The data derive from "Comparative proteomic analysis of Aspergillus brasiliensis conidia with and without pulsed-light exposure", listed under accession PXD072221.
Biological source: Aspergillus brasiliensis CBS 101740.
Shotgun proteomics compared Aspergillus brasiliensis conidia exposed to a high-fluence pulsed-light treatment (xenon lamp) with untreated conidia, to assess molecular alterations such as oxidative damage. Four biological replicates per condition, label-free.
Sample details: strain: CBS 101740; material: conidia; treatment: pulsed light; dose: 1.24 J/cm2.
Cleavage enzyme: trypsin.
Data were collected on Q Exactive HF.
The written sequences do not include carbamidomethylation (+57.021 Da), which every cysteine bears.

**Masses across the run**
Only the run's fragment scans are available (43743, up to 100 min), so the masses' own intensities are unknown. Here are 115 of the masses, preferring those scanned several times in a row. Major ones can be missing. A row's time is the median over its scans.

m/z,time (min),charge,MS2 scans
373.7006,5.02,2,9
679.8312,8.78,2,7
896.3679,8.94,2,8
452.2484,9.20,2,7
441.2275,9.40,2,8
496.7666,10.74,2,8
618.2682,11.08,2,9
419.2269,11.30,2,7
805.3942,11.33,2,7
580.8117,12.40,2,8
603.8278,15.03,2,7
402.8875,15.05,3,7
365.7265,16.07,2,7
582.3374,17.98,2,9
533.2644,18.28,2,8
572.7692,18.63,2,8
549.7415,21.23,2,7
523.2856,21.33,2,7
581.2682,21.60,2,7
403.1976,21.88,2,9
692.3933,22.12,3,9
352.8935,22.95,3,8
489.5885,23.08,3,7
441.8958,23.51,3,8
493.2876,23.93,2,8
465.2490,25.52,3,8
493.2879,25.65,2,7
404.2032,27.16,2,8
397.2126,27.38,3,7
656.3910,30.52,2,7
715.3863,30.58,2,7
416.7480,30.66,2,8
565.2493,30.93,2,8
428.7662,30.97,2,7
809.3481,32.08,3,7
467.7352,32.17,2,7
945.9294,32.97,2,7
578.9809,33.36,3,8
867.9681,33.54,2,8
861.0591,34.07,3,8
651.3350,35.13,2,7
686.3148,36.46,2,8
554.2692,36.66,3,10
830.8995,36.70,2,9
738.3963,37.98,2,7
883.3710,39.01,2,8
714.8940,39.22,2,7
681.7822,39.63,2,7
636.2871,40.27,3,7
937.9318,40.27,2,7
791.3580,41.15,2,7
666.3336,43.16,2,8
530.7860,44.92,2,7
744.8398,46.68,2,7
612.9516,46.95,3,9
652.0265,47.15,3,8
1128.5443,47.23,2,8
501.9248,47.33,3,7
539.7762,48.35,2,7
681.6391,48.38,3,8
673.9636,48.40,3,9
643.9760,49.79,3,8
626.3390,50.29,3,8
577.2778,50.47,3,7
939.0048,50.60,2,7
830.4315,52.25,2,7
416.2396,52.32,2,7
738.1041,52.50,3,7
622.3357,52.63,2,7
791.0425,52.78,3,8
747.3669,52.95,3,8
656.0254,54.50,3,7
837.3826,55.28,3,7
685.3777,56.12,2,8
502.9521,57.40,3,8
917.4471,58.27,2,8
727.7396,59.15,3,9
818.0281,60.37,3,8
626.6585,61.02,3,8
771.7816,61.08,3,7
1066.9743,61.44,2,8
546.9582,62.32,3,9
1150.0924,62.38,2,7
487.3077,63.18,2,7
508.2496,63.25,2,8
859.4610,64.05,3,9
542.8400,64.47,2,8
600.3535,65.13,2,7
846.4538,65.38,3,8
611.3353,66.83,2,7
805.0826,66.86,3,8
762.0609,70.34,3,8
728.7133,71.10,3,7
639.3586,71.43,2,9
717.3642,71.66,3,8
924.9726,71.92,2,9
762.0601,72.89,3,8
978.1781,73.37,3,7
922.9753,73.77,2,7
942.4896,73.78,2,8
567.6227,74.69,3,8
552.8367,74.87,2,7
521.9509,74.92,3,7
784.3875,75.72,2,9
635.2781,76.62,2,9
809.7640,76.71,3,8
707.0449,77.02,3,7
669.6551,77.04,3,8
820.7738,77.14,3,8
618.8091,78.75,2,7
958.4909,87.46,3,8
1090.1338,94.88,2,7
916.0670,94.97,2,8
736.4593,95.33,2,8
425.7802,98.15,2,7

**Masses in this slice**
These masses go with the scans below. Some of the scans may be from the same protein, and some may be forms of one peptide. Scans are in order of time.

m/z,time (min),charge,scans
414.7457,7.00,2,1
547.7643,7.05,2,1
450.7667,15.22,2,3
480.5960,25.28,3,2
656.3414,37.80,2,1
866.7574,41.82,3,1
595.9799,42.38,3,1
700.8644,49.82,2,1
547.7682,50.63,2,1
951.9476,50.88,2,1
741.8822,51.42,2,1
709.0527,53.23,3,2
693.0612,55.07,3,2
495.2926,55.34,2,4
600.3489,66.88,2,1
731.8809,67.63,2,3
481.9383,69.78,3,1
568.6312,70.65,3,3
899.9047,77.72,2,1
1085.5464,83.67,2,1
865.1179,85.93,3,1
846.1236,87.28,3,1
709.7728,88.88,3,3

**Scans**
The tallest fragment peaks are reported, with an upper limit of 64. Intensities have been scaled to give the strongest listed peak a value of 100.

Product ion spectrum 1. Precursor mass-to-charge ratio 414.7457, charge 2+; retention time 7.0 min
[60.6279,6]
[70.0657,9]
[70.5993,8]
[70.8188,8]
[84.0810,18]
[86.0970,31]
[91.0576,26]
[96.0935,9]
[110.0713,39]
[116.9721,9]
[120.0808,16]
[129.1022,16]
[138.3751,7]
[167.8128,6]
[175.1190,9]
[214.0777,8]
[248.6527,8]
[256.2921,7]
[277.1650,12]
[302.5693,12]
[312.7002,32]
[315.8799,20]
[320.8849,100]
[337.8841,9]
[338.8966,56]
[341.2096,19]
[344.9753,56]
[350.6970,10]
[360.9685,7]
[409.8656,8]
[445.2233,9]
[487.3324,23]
What each peak is: none made
Peptide call: no peptide assigned

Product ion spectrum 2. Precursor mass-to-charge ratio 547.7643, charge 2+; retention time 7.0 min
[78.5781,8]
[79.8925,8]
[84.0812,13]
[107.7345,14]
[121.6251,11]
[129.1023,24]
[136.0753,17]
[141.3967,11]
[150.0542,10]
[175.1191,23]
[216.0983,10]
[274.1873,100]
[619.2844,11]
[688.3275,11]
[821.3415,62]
What each peak is:
* 274.19 = y(2)
* 821.34 = b(7)
* 175.12 = y(1)
* 136.08 = immonium Y
* 619.28 = b(5)
* 688.33 = y(6)
Peptide call: YSRPDSDVR
Match probability: 99%
Protein: Ubiquitin carboxyl-terminal hydrolase (ASPBRDRAFT_191639, A0A1L9UV15)

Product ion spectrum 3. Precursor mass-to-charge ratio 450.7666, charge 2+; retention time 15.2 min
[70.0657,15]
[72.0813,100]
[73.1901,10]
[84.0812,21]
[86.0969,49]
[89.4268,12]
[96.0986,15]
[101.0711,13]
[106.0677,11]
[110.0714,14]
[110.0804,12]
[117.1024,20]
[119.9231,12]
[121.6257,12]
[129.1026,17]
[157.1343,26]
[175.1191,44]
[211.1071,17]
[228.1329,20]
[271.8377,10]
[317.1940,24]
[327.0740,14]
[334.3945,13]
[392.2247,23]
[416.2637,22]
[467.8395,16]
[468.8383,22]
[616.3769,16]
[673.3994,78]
What each peak is:
* 72.08 = immonium V
* 673.40 = y(7)
* 86.10 = immonium L/I
* 175.12 = y(1)
* 317.19 = y(3)
* 392.22 = y(8)-18^2
* 416.26 = y(4)
* 228.13 = b(2)
* 211.11 = b(2)-17
* 616.38 = y(6)
* 101.07 = immonium Q
Peptide call: VQGSIVAAR
Match probability: 99%
Protein: Enoyl reductase (ER) domain-containing protein (ASPBRDRAFT_130124, A0A1L9UDW2)

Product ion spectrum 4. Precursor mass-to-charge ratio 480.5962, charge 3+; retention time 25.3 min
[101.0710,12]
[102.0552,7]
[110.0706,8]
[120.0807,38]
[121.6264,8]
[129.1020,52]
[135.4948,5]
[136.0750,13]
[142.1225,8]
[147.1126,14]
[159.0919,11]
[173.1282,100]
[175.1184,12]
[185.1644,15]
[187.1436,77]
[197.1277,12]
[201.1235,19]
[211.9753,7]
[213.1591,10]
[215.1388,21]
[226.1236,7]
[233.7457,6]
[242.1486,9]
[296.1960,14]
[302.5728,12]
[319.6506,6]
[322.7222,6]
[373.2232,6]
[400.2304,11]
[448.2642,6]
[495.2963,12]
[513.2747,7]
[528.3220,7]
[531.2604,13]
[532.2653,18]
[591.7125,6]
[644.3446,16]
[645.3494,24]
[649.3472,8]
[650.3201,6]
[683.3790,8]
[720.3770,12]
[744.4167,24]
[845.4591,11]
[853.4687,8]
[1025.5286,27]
What each peak is:
* 173.13 = a(2)
* 129.10 = y(1)-18
* 1025.53 = y(10)
* 201.12 = b(2)
* 147.11 = y(1)
* 136.08 = immonium Y
* 495.30 = y(4)
* 853.47 = y(8)
* 513.27 = y(10)^2
Peptide call: TVTLGDGTTVGYKK
Match probability: 90%
Protein: Amine oxidase domain-containing protein (ASPBRDRAFT_38309, A0A1L9UWC2)

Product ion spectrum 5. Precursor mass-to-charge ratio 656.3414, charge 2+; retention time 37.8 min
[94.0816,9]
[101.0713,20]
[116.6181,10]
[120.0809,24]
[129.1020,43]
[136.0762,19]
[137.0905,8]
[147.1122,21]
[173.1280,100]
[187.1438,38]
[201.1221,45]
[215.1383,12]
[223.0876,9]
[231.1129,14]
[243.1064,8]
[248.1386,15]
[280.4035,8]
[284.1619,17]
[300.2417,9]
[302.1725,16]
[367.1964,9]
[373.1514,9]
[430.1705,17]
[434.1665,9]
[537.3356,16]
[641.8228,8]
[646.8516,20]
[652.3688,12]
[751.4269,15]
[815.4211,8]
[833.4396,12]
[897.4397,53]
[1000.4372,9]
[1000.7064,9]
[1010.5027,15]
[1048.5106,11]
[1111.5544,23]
Relative to scan 4, the neutral mass is about 128.10 Da lighter. The peaks in common include scan 4's b(2) and y(1). Shifted by that mass: scan 4's y(4) to 367.20 (y(3) here), y(10) to 897.44 (y(9) here).
What each peak is:
* 173.13 = a(2)
* 897.44 = y(9)
* 201.12 = b(2)
* 129.10 = y(1)-18
* 187.14 = int TL-28
* 1111.55 = y(11)
* 147.11 = y(1)
* 136.08 = immonium Y
* 284.16 = b(3)-18
* 302.17 = b(3)
* 1010.50 = y(10)
* 215.14 = int TL
* 367.20 = y(3)
Peptide call: TVTLGDGTTVGYK
Match probability: 90%
Protein: Amine oxidase domain-containing protein (ASPBRDRAFT_38309, A0A1L9UWC2)

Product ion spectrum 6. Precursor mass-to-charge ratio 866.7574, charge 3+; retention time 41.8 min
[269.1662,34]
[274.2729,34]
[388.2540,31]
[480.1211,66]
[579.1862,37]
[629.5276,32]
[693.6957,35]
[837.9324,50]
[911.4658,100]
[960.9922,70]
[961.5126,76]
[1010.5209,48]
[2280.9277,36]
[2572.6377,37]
What each peak is:
* 911.47 = y(17)^2
* 960.99 = y(18)^2
* 480.12 = b(4)
* 837.93 = y(16)^2
* 579.19 = b(5)
* 388.25 = y(4)
Peptide call: M(ox)GCDVVVFSGSDNKKEEALQLGAK
Match probability: 90%
Protein: Enoyl reductase (ER) domain-containing protein (ASPBRDRAFT_130124, A0A1L9UDW2)

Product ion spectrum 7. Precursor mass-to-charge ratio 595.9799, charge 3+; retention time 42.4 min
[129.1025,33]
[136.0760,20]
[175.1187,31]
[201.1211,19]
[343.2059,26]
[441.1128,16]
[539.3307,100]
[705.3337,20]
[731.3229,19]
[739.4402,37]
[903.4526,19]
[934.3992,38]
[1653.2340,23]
What each peak is:
* 539.33 = y(5)
* 934.40 = b(8)
* 739.44 = y(7)
* 175.12 = y(1)
* 343.21 = y(3)
* 705.33 = b(6)
* 136.08 = immonium Y
* 201.12 = int IS
Peptide call: YRADAQDNISIPVPAR
Match probability: 90%
Protein: Ubiquitin carboxyl-terminal hydrolase (ASPBRDRAFT_191639, A0A1L9UV15)

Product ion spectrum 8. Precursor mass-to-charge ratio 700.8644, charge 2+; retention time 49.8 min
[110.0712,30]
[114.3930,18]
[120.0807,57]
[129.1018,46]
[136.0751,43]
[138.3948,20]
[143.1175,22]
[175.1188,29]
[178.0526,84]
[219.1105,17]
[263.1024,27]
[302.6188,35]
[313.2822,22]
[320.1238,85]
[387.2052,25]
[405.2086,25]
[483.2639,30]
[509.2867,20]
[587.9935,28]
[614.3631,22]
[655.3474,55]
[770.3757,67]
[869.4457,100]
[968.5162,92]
What each peak is:
* 869.45 = y(8)
* 968.52 = y(9)
* 320.12 = b(3)
* 770.38 = y(7)
* 120.08 = immonium F
* 655.35 = y(6)
* 483.26 = y(4)
* 175.12 = y(1)
* 263.10 = b(2)
Peptide call: FDGIVVDATPNPR
Match probability: 99%
Protein: Actin cytoskeleton-regulatory complex protein END3 (ASPBRDRAFT_193607, A0A1L9UTR0)

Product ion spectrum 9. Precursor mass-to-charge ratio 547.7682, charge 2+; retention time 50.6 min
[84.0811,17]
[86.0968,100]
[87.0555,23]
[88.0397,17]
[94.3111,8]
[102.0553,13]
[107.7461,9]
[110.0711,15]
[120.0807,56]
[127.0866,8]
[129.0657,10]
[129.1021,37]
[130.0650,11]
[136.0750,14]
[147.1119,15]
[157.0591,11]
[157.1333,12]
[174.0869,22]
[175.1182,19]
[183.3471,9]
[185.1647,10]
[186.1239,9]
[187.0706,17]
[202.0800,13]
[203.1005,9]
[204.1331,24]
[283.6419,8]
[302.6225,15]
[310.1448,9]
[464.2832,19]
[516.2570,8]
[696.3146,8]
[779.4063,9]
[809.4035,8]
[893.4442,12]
What each peak is:
* 86.10 = immonium L/I
* 120.08 = immonium F
* 129.10 = y(1)-18
* 204.13 = y(2)
* 87.06 = a(1)
* 174.09 = a(2)
* 464.28 = y(4)
* 84.08 = immonium K-17
* 147.11 = y(1)
* 102.06 = immonium E
* 202.08 = b(2)
* 893.44 = y(7)
* 186.12 = y(2)-18
* 779.41 = y(6)
Peptide call: NSNWEFLGK
Match probability: 99%
Protein: Glucose-6-phosphate 1-epimerase (ASPBRDRAFT_55782, A0A1L9UHH0)

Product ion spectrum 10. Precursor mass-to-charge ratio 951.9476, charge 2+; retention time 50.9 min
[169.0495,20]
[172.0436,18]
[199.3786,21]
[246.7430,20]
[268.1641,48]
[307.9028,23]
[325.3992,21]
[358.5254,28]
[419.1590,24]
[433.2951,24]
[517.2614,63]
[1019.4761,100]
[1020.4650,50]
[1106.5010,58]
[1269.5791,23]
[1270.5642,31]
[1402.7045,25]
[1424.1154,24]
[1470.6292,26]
What each peak is:
* 1019.48 = y(9)
* 517.26 = y(5)
* 1106.50 = y(10)
* 268.16 = b(3)-18
* 1470.63 = y(13)
* 1269.58 = y(11)
Peptide call: ATIFSNYSPYNQPEGSK
Match probability: 90%
Protein: Amine oxidase domain-containing protein (ASPBRDRAFT_38309, A0A1L9UWC2)

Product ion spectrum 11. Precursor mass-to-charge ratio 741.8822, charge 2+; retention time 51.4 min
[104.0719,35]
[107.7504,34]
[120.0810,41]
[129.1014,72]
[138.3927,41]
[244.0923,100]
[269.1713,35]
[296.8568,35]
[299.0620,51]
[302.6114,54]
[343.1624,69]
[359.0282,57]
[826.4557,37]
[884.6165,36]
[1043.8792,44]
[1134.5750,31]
What each peak is:
* 244.09 = b(2)
* 129.10 = y(1)-18
* 343.16 = b(3)
* 120.08 = immonium F
* 826.46 = y(7)
Peptide call: NEVATAAIFYGQAK
Match probability: 60%
Close rivals: other (confidence 40%)
Protein: Cyanate hydratase (cyn1, A0A1L9U5J5), if the peptide is right

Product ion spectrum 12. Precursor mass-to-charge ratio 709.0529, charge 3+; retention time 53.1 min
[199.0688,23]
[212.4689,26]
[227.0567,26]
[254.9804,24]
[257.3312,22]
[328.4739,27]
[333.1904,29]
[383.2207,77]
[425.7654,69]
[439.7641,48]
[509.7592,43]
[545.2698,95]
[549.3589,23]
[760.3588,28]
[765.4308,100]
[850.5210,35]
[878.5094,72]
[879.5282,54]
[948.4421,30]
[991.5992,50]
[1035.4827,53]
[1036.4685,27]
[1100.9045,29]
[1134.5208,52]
What each peak is:
* 765.43 = b(7)
* 545.27 = y(4)
* 383.22 = b(7)^2
* 878.51 = b(8)
* 1035.48 = y(9)
* 1134.52 = y(10)
* 991.60 = b(9)
* 439.76 = b(8)^2
* 850.52 = a(8)
* 948.44 = y(8)
* 333.19 = y(2)
* 760.36 = y(6)
Peptide call: IGRPLNNLIVSTSSQPDWK
Match probability: 90%
Protein: Enoyl reductase (ER) domain-containing protein (ASPBRDRAFT_130124, A0A1L9UDW2)

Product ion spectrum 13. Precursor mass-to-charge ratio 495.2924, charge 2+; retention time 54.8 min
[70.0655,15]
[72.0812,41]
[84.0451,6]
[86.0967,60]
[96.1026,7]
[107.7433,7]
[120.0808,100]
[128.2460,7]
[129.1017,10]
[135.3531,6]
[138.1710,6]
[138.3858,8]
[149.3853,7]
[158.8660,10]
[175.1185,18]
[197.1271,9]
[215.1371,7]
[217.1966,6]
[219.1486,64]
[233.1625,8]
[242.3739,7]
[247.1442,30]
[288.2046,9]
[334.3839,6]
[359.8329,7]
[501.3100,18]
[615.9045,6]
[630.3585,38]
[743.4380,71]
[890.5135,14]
What each peak is:
* 120.08 = immonium F
* 743.44 = y(6)
* 219.15 = a(2)
* 86.10 = immonium L/I
* 72.08 = immonium V
* 247.14 = b(2)
* 175.12 = y(1)
* 70.07 = immonium P
* 890.51 = y(7)
* 288.20 = y(2)
* 84.05 = immonium E-18
Peptide call: VFTPEKLR
Match probability: 55%
Close rivals: other (confidence 45%)
Protein: ribonuclease Z (ASPBRDRAFT_39629, A0A1L9URX2), if the peptide is right

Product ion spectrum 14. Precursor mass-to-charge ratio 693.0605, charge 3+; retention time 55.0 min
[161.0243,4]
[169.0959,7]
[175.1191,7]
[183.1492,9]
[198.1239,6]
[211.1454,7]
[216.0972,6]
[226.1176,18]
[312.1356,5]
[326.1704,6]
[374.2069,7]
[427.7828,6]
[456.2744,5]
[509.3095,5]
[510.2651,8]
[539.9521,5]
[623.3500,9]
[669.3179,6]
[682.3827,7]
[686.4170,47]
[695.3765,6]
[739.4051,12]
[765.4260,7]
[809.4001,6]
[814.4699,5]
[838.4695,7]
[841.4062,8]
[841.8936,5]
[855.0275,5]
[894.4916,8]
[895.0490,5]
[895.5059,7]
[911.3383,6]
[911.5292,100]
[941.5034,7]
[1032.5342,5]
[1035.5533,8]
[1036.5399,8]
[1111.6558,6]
What each peak is:
* 911.53 = y(8)
* 686.42 = y(6)
* 226.12 = int PQ
* 739.41 = b(8)
* 183.15 = int LP-28
* 623.35 = b(14)-18^2
* 1035.55 = b(12)-18
* 1036.54 = b(12)-17
* 894.49 = y(8)-17
* 895.51 = b(10)
* 682.38 = b(7)
* 169.10 = int PA
* 211.15 = int LP
* 175.12 = y(1)
* 838.47 = b(9)
* 198.12 = int PQ-28
* 216.10 = int GAS
* 1111.66 = y(10)
* 509.31 = int PAAIGV
* 456.27 = y(8)^2
* 814.47 = y(7)
Peptide call: SNKPAAIGVGASLPQPTISLR
Match probability: 90%
Protein: Glucose-6-phosphate 1-epimerase (ASPBRDRAFT_55782, A0A1L9UHH0)

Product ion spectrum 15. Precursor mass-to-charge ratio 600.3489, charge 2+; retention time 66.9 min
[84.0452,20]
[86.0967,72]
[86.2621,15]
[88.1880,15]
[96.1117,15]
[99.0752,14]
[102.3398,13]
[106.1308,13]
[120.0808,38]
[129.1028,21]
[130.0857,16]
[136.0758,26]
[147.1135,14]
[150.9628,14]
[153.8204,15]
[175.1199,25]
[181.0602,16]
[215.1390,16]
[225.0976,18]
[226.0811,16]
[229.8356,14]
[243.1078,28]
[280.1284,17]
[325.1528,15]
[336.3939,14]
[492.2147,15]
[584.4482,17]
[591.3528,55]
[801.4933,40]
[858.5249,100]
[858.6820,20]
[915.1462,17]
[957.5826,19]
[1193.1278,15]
What each peak is:
* 858.52 = y(8)
* 86.10 = immonium L/I
* 591.35 = y(5)
* 801.49 = y(7)
* 120.08 = immonium F
* 243.11 = b(2)
* 175.12 = y(1)
* 84.05 = immonium Q-17
* 957.58 = y(9)
* 225.10 = b(2)-18
* 226.08 = b(2)-17
* 325.15 = b(3)-17
Peptide call: QNVGPLGVFIR
Match probability: 99%
Protein: NADH-ubiquinone oxidoreductase 213 kDa subunit (ASPBRDRAFT_40802, A0A1L9UN66)

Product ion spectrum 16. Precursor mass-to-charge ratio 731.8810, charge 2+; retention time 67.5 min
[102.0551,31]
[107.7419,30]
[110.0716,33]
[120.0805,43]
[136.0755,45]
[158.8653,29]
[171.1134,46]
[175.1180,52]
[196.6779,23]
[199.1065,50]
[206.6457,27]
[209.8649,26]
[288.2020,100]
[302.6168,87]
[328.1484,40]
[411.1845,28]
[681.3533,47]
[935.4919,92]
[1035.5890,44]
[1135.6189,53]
What each peak is:
* 288.20 = y(2)
* 935.49 = y(8)
* 175.12 = y(1)
* 199.11 = b(2)
* 681.35 = y(12)^2
* 171.11 = a(2)
* 120.08 = immonium F
* 328.15 = b(3)
* 102.06 = immonium E
* 411.18 = b(4)-18
Peptide call: TPETVNTFLGDLR
Match probability: 99%
Protein: Peptidase M3A/M3B catalytic domain-containing protein (ASPBRDRAFT_54188, A0A1L9UL03)

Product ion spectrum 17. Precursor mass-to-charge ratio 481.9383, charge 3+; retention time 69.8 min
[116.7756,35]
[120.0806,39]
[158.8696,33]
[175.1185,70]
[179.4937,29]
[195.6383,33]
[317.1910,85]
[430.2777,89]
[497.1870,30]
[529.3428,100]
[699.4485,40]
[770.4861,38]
What each peak is:
* 529.34 = y(5)
* 430.28 = y(4)
* 317.19 = y(3)
* 175.12 = y(1)
* 699.45 = y(7)
* 770.49 = y(8)
Peptide call: VAECTLAAVVLAAR
Match probability: 90%
Protein: Galactokinase (ASPBRDRAFT_125845, A0A1L9UJQ8)

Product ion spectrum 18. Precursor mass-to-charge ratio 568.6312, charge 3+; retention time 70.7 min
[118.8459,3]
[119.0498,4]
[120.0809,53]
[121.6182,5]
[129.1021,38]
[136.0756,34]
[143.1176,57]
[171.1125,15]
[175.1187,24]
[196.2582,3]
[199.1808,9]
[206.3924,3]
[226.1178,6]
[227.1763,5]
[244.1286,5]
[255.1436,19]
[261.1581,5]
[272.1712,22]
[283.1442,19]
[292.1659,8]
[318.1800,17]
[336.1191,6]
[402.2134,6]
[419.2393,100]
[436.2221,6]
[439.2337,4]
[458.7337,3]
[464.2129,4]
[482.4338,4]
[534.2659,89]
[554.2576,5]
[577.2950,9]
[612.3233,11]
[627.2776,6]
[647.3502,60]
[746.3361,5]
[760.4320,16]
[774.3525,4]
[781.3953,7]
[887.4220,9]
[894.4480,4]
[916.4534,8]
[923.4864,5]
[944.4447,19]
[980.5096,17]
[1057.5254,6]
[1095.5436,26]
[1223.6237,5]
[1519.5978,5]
What each peak is:
* 419.24 = y(3)
* 647.35 = y(5)
* 120.08 = immonium F
* 136.08 = immonium Y
* 175.12 = y(1)
* 272.17 = y(2)
* 944.44 = b(9)
* 255.14 = y(2)-17
* 760.43 = y(6)
* 916.45 = a(9)
* 781.40 = b(8)
* 402.21 = y(3)-17
* 1057.53 = b(10)
* 923.49 = y(7)
* 261.16 = int LF
Peptide call: GSGFVGYLYLDLFPR
Match probability: 80%
Close rivals: GSGFVGYLYLLDFPR (confidence 5%)
Two adjacent residues could be the other way round.
Protein: Peptidase M3A/M3B catalytic domain-containing protein (ASPBRDRAFT_54188, A0A1L9UL03), if the peptide is right

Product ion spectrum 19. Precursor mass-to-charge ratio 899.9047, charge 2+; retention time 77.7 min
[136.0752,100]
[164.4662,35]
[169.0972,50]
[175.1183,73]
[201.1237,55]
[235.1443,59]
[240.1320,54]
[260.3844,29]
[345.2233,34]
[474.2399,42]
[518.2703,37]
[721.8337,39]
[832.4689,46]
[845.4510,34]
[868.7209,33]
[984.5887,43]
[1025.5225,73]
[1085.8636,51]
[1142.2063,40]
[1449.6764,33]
What each peak is: none made
Peptide call: none found

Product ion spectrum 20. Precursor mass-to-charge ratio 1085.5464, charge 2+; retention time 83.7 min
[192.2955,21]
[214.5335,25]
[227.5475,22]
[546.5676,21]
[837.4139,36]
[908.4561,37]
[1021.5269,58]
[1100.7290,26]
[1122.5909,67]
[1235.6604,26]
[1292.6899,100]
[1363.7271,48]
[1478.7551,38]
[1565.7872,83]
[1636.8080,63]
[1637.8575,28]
What each peak is:
* 1292.69 = y(12)
* 1565.79 = y(15)
* 1122.59 = y(10)
* 1636.81 = y(16)
* 1021.53 = y(9)
* 1363.73 = y(13)
* 1478.76 = y(14)
* 908.46 = y(8)
* 837.41 = y(7)
* 1235.66 = y(11)
Peptide call: GFTDLASDAGLTLANNYLASR
Match probability: 99%
Protein: Elongation factor 1-beta (ASPBRDRAFT_120976, A0A1L9UQJ0)

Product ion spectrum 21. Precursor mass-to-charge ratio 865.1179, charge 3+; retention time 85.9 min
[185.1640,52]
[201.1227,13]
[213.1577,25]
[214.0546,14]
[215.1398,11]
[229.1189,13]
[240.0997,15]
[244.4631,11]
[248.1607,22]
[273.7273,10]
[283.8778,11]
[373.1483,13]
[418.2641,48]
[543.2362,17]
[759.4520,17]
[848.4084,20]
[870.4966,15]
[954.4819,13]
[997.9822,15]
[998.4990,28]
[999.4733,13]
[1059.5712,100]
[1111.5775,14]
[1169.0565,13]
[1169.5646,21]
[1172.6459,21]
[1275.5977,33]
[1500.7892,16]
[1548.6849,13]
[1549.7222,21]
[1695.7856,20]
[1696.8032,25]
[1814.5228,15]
What each peak is:
* 1059.57 = y(10)
* 185.16 = a(2)
* 418.26 = y(4)
* 213.16 = b(2)
* 248.16 = y(2)
* 1172.65 = y(11)
* 759.45 = y(7)
* 1500.79 = y(14)
* 870.50 = y(8)-17
* 201.12 = y(4)-17^2
* 215.14 = int LT
Peptide call: LVSTMAVDYLAEQIGDQELVGLTK
Match probability: 90%
Protein: Amine oxidase domain-containing protein (ASPBRDRAFT_38309, A0A1L9UWC2)

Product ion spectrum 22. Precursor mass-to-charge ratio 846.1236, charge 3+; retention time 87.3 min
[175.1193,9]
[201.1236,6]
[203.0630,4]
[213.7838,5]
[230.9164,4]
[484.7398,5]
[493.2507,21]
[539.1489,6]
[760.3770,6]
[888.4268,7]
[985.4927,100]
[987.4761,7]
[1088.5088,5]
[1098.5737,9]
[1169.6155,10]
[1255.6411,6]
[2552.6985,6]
What each peak is:
* 985.49 = y(8)
* 493.25 = y(8)^2
* 1169.62 = y(10)
* 175.12 = y(1)
* 1098.57 = y(9)
* 888.43 = y(7)
* 201.12 = int SL
* 760.38 = y(6)
* 484.74 = y(8)-17^2
Peptide call: ASPEDIEKLASLLAIPQN(deam)VLEER
Match probability: 75%
Close rivals: ASPEDIEKLASLLAIPQ(deam)NVLEER (confidence 5%); other (confidence 20%)
Same sequence; the site is what is uncertain.
Protein: Cyanate hydratase (cyn1, A0A1L9U5J5), if the peptide is right

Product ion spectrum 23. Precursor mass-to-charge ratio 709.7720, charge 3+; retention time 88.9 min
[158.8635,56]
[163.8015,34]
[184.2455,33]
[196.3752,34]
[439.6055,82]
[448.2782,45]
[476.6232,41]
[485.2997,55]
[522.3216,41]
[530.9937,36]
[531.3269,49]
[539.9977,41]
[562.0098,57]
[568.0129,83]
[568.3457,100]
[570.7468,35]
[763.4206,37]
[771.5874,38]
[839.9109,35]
What each peak is: none made
Peptide call: none found

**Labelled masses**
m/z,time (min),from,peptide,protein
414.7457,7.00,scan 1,not assigned,-
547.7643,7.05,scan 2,YSRPDSDVR,Ubiquitin carboxyl-terminal hydrolase (A0A1L9UV15)
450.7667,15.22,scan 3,VQGSIVAAR,Enoyl reductase (ER) domain-containing protein (A0A1L9UDW2)
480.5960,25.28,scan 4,TVTLGDGTTVGYKK,Amine oxidase domain-containing protein (A0A1L9UWC2)
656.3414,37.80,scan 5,TVTLGDGTTVGYK,Amine oxidase domain-containing protein (A0A1L9UWC2)
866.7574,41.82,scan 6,M(ox)GCDVVVFSGSDNKKEEALQLGAK,Enoyl reductase (ER) domain-containing protein (A0A1L9UDW2)
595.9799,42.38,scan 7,YRADAQDNISIPVPAR,Ubiquitin carboxyl-terminal hydrolase (A0A1L9UV15)
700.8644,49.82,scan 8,FDGIVVDATPNPR,Actin cytoskeleton-regulatory complex protein END3 (A0A1L9UTR0)
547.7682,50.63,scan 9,NSNWEFLGK,Glucose-6-phosphate 1-epimerase (A0A1L9UHH0)
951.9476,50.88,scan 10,ATIFSNYSPYNQPEGSK,Amine oxidase domain-containing protein (A0A1L9UWC2)
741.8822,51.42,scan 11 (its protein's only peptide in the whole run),NEVATAAIFYGQAK (uncertain),"cyn1, if the peptide is right (rests on one peptide)"
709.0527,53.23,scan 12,IGRPLNNLIVSTSSQPDWK,Enoyl reductase (ER) domain-containing protein (A0A1L9UDW2)
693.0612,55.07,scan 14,SNKPAAIGVGASLPQPTISLR,Glucose-6-phosphate 1-epimerase (A0A1L9UHH0)
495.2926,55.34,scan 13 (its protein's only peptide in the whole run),VFTPEKLR (uncertain),"ribonuclease Z (A0A1L9URX2), if the peptide is right (rests on one peptide)"
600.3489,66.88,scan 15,QNVGPLGVFIR,NADH-ubiquinone oxidoreductase 213 kDa subunit (A0A1L9UN66)
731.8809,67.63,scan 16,TPETVNTFLGDLR,Peptidase M3A/M3B catalytic domain-containing protein (A0A1L9UL03)
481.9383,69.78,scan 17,VAECTLAAVVLAAR,Galactokinase (A0A1L9UJQ8)
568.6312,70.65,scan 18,GSGFVGYLYLDLFPR (uncertain),"Peptidase M3A/M3B catalytic domain-containing protein (A0A1L9UL03), if the peptide is right"
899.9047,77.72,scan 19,not assigned,-
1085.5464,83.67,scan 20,GFTDLASDAGLTLANNYLASR,Elongation factor 1-beta (A0A1L9UQJ0)
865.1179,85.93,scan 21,LVSTMAVDYLAEQIGDQELVGLTK,Amine oxidase domain-containing protein (A0A1L9UWC2)
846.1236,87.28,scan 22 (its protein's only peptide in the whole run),ASPEDIEKLASLLAIPQN(deam)VLEER (uncertain),"cyn1, if the peptide is right (rests on one peptide)"
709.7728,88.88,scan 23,not assigned,-

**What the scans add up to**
- Scans 2 and 7: 2 peptides of Ubiquitin carboxyl-terminal hydrolase (ASPBRDRAFT_191639, A0A1L9UV15). These scans cover residues 364-372 and 455-470 of its 780 residues.
- Scans 3, 6 and 12: 3 peptides of Enoyl reductase (ER) domain-containing protein (ASPBRDRAFT_130124, A0A1L9UDW2). These scans cover residues 184-207, 220-238 and 274-282 of its 332 residues.
- Scans 4, 5, 10 and 21: 4 peptides of Amine oxidase domain-containing protein (ASPBRDRAFT_38309, A0A1L9UWC2). These scans cover residues 273-310 and 350-366 of its 532 residues.
- Scans 9 and 14: 2 peptides of Glucose-6-phosphate 1-epimerase (ASPBRDRAFT_55782, A0A1L9UHH0). These scans cover residues 4-24 and 104-112 of its 320 residues.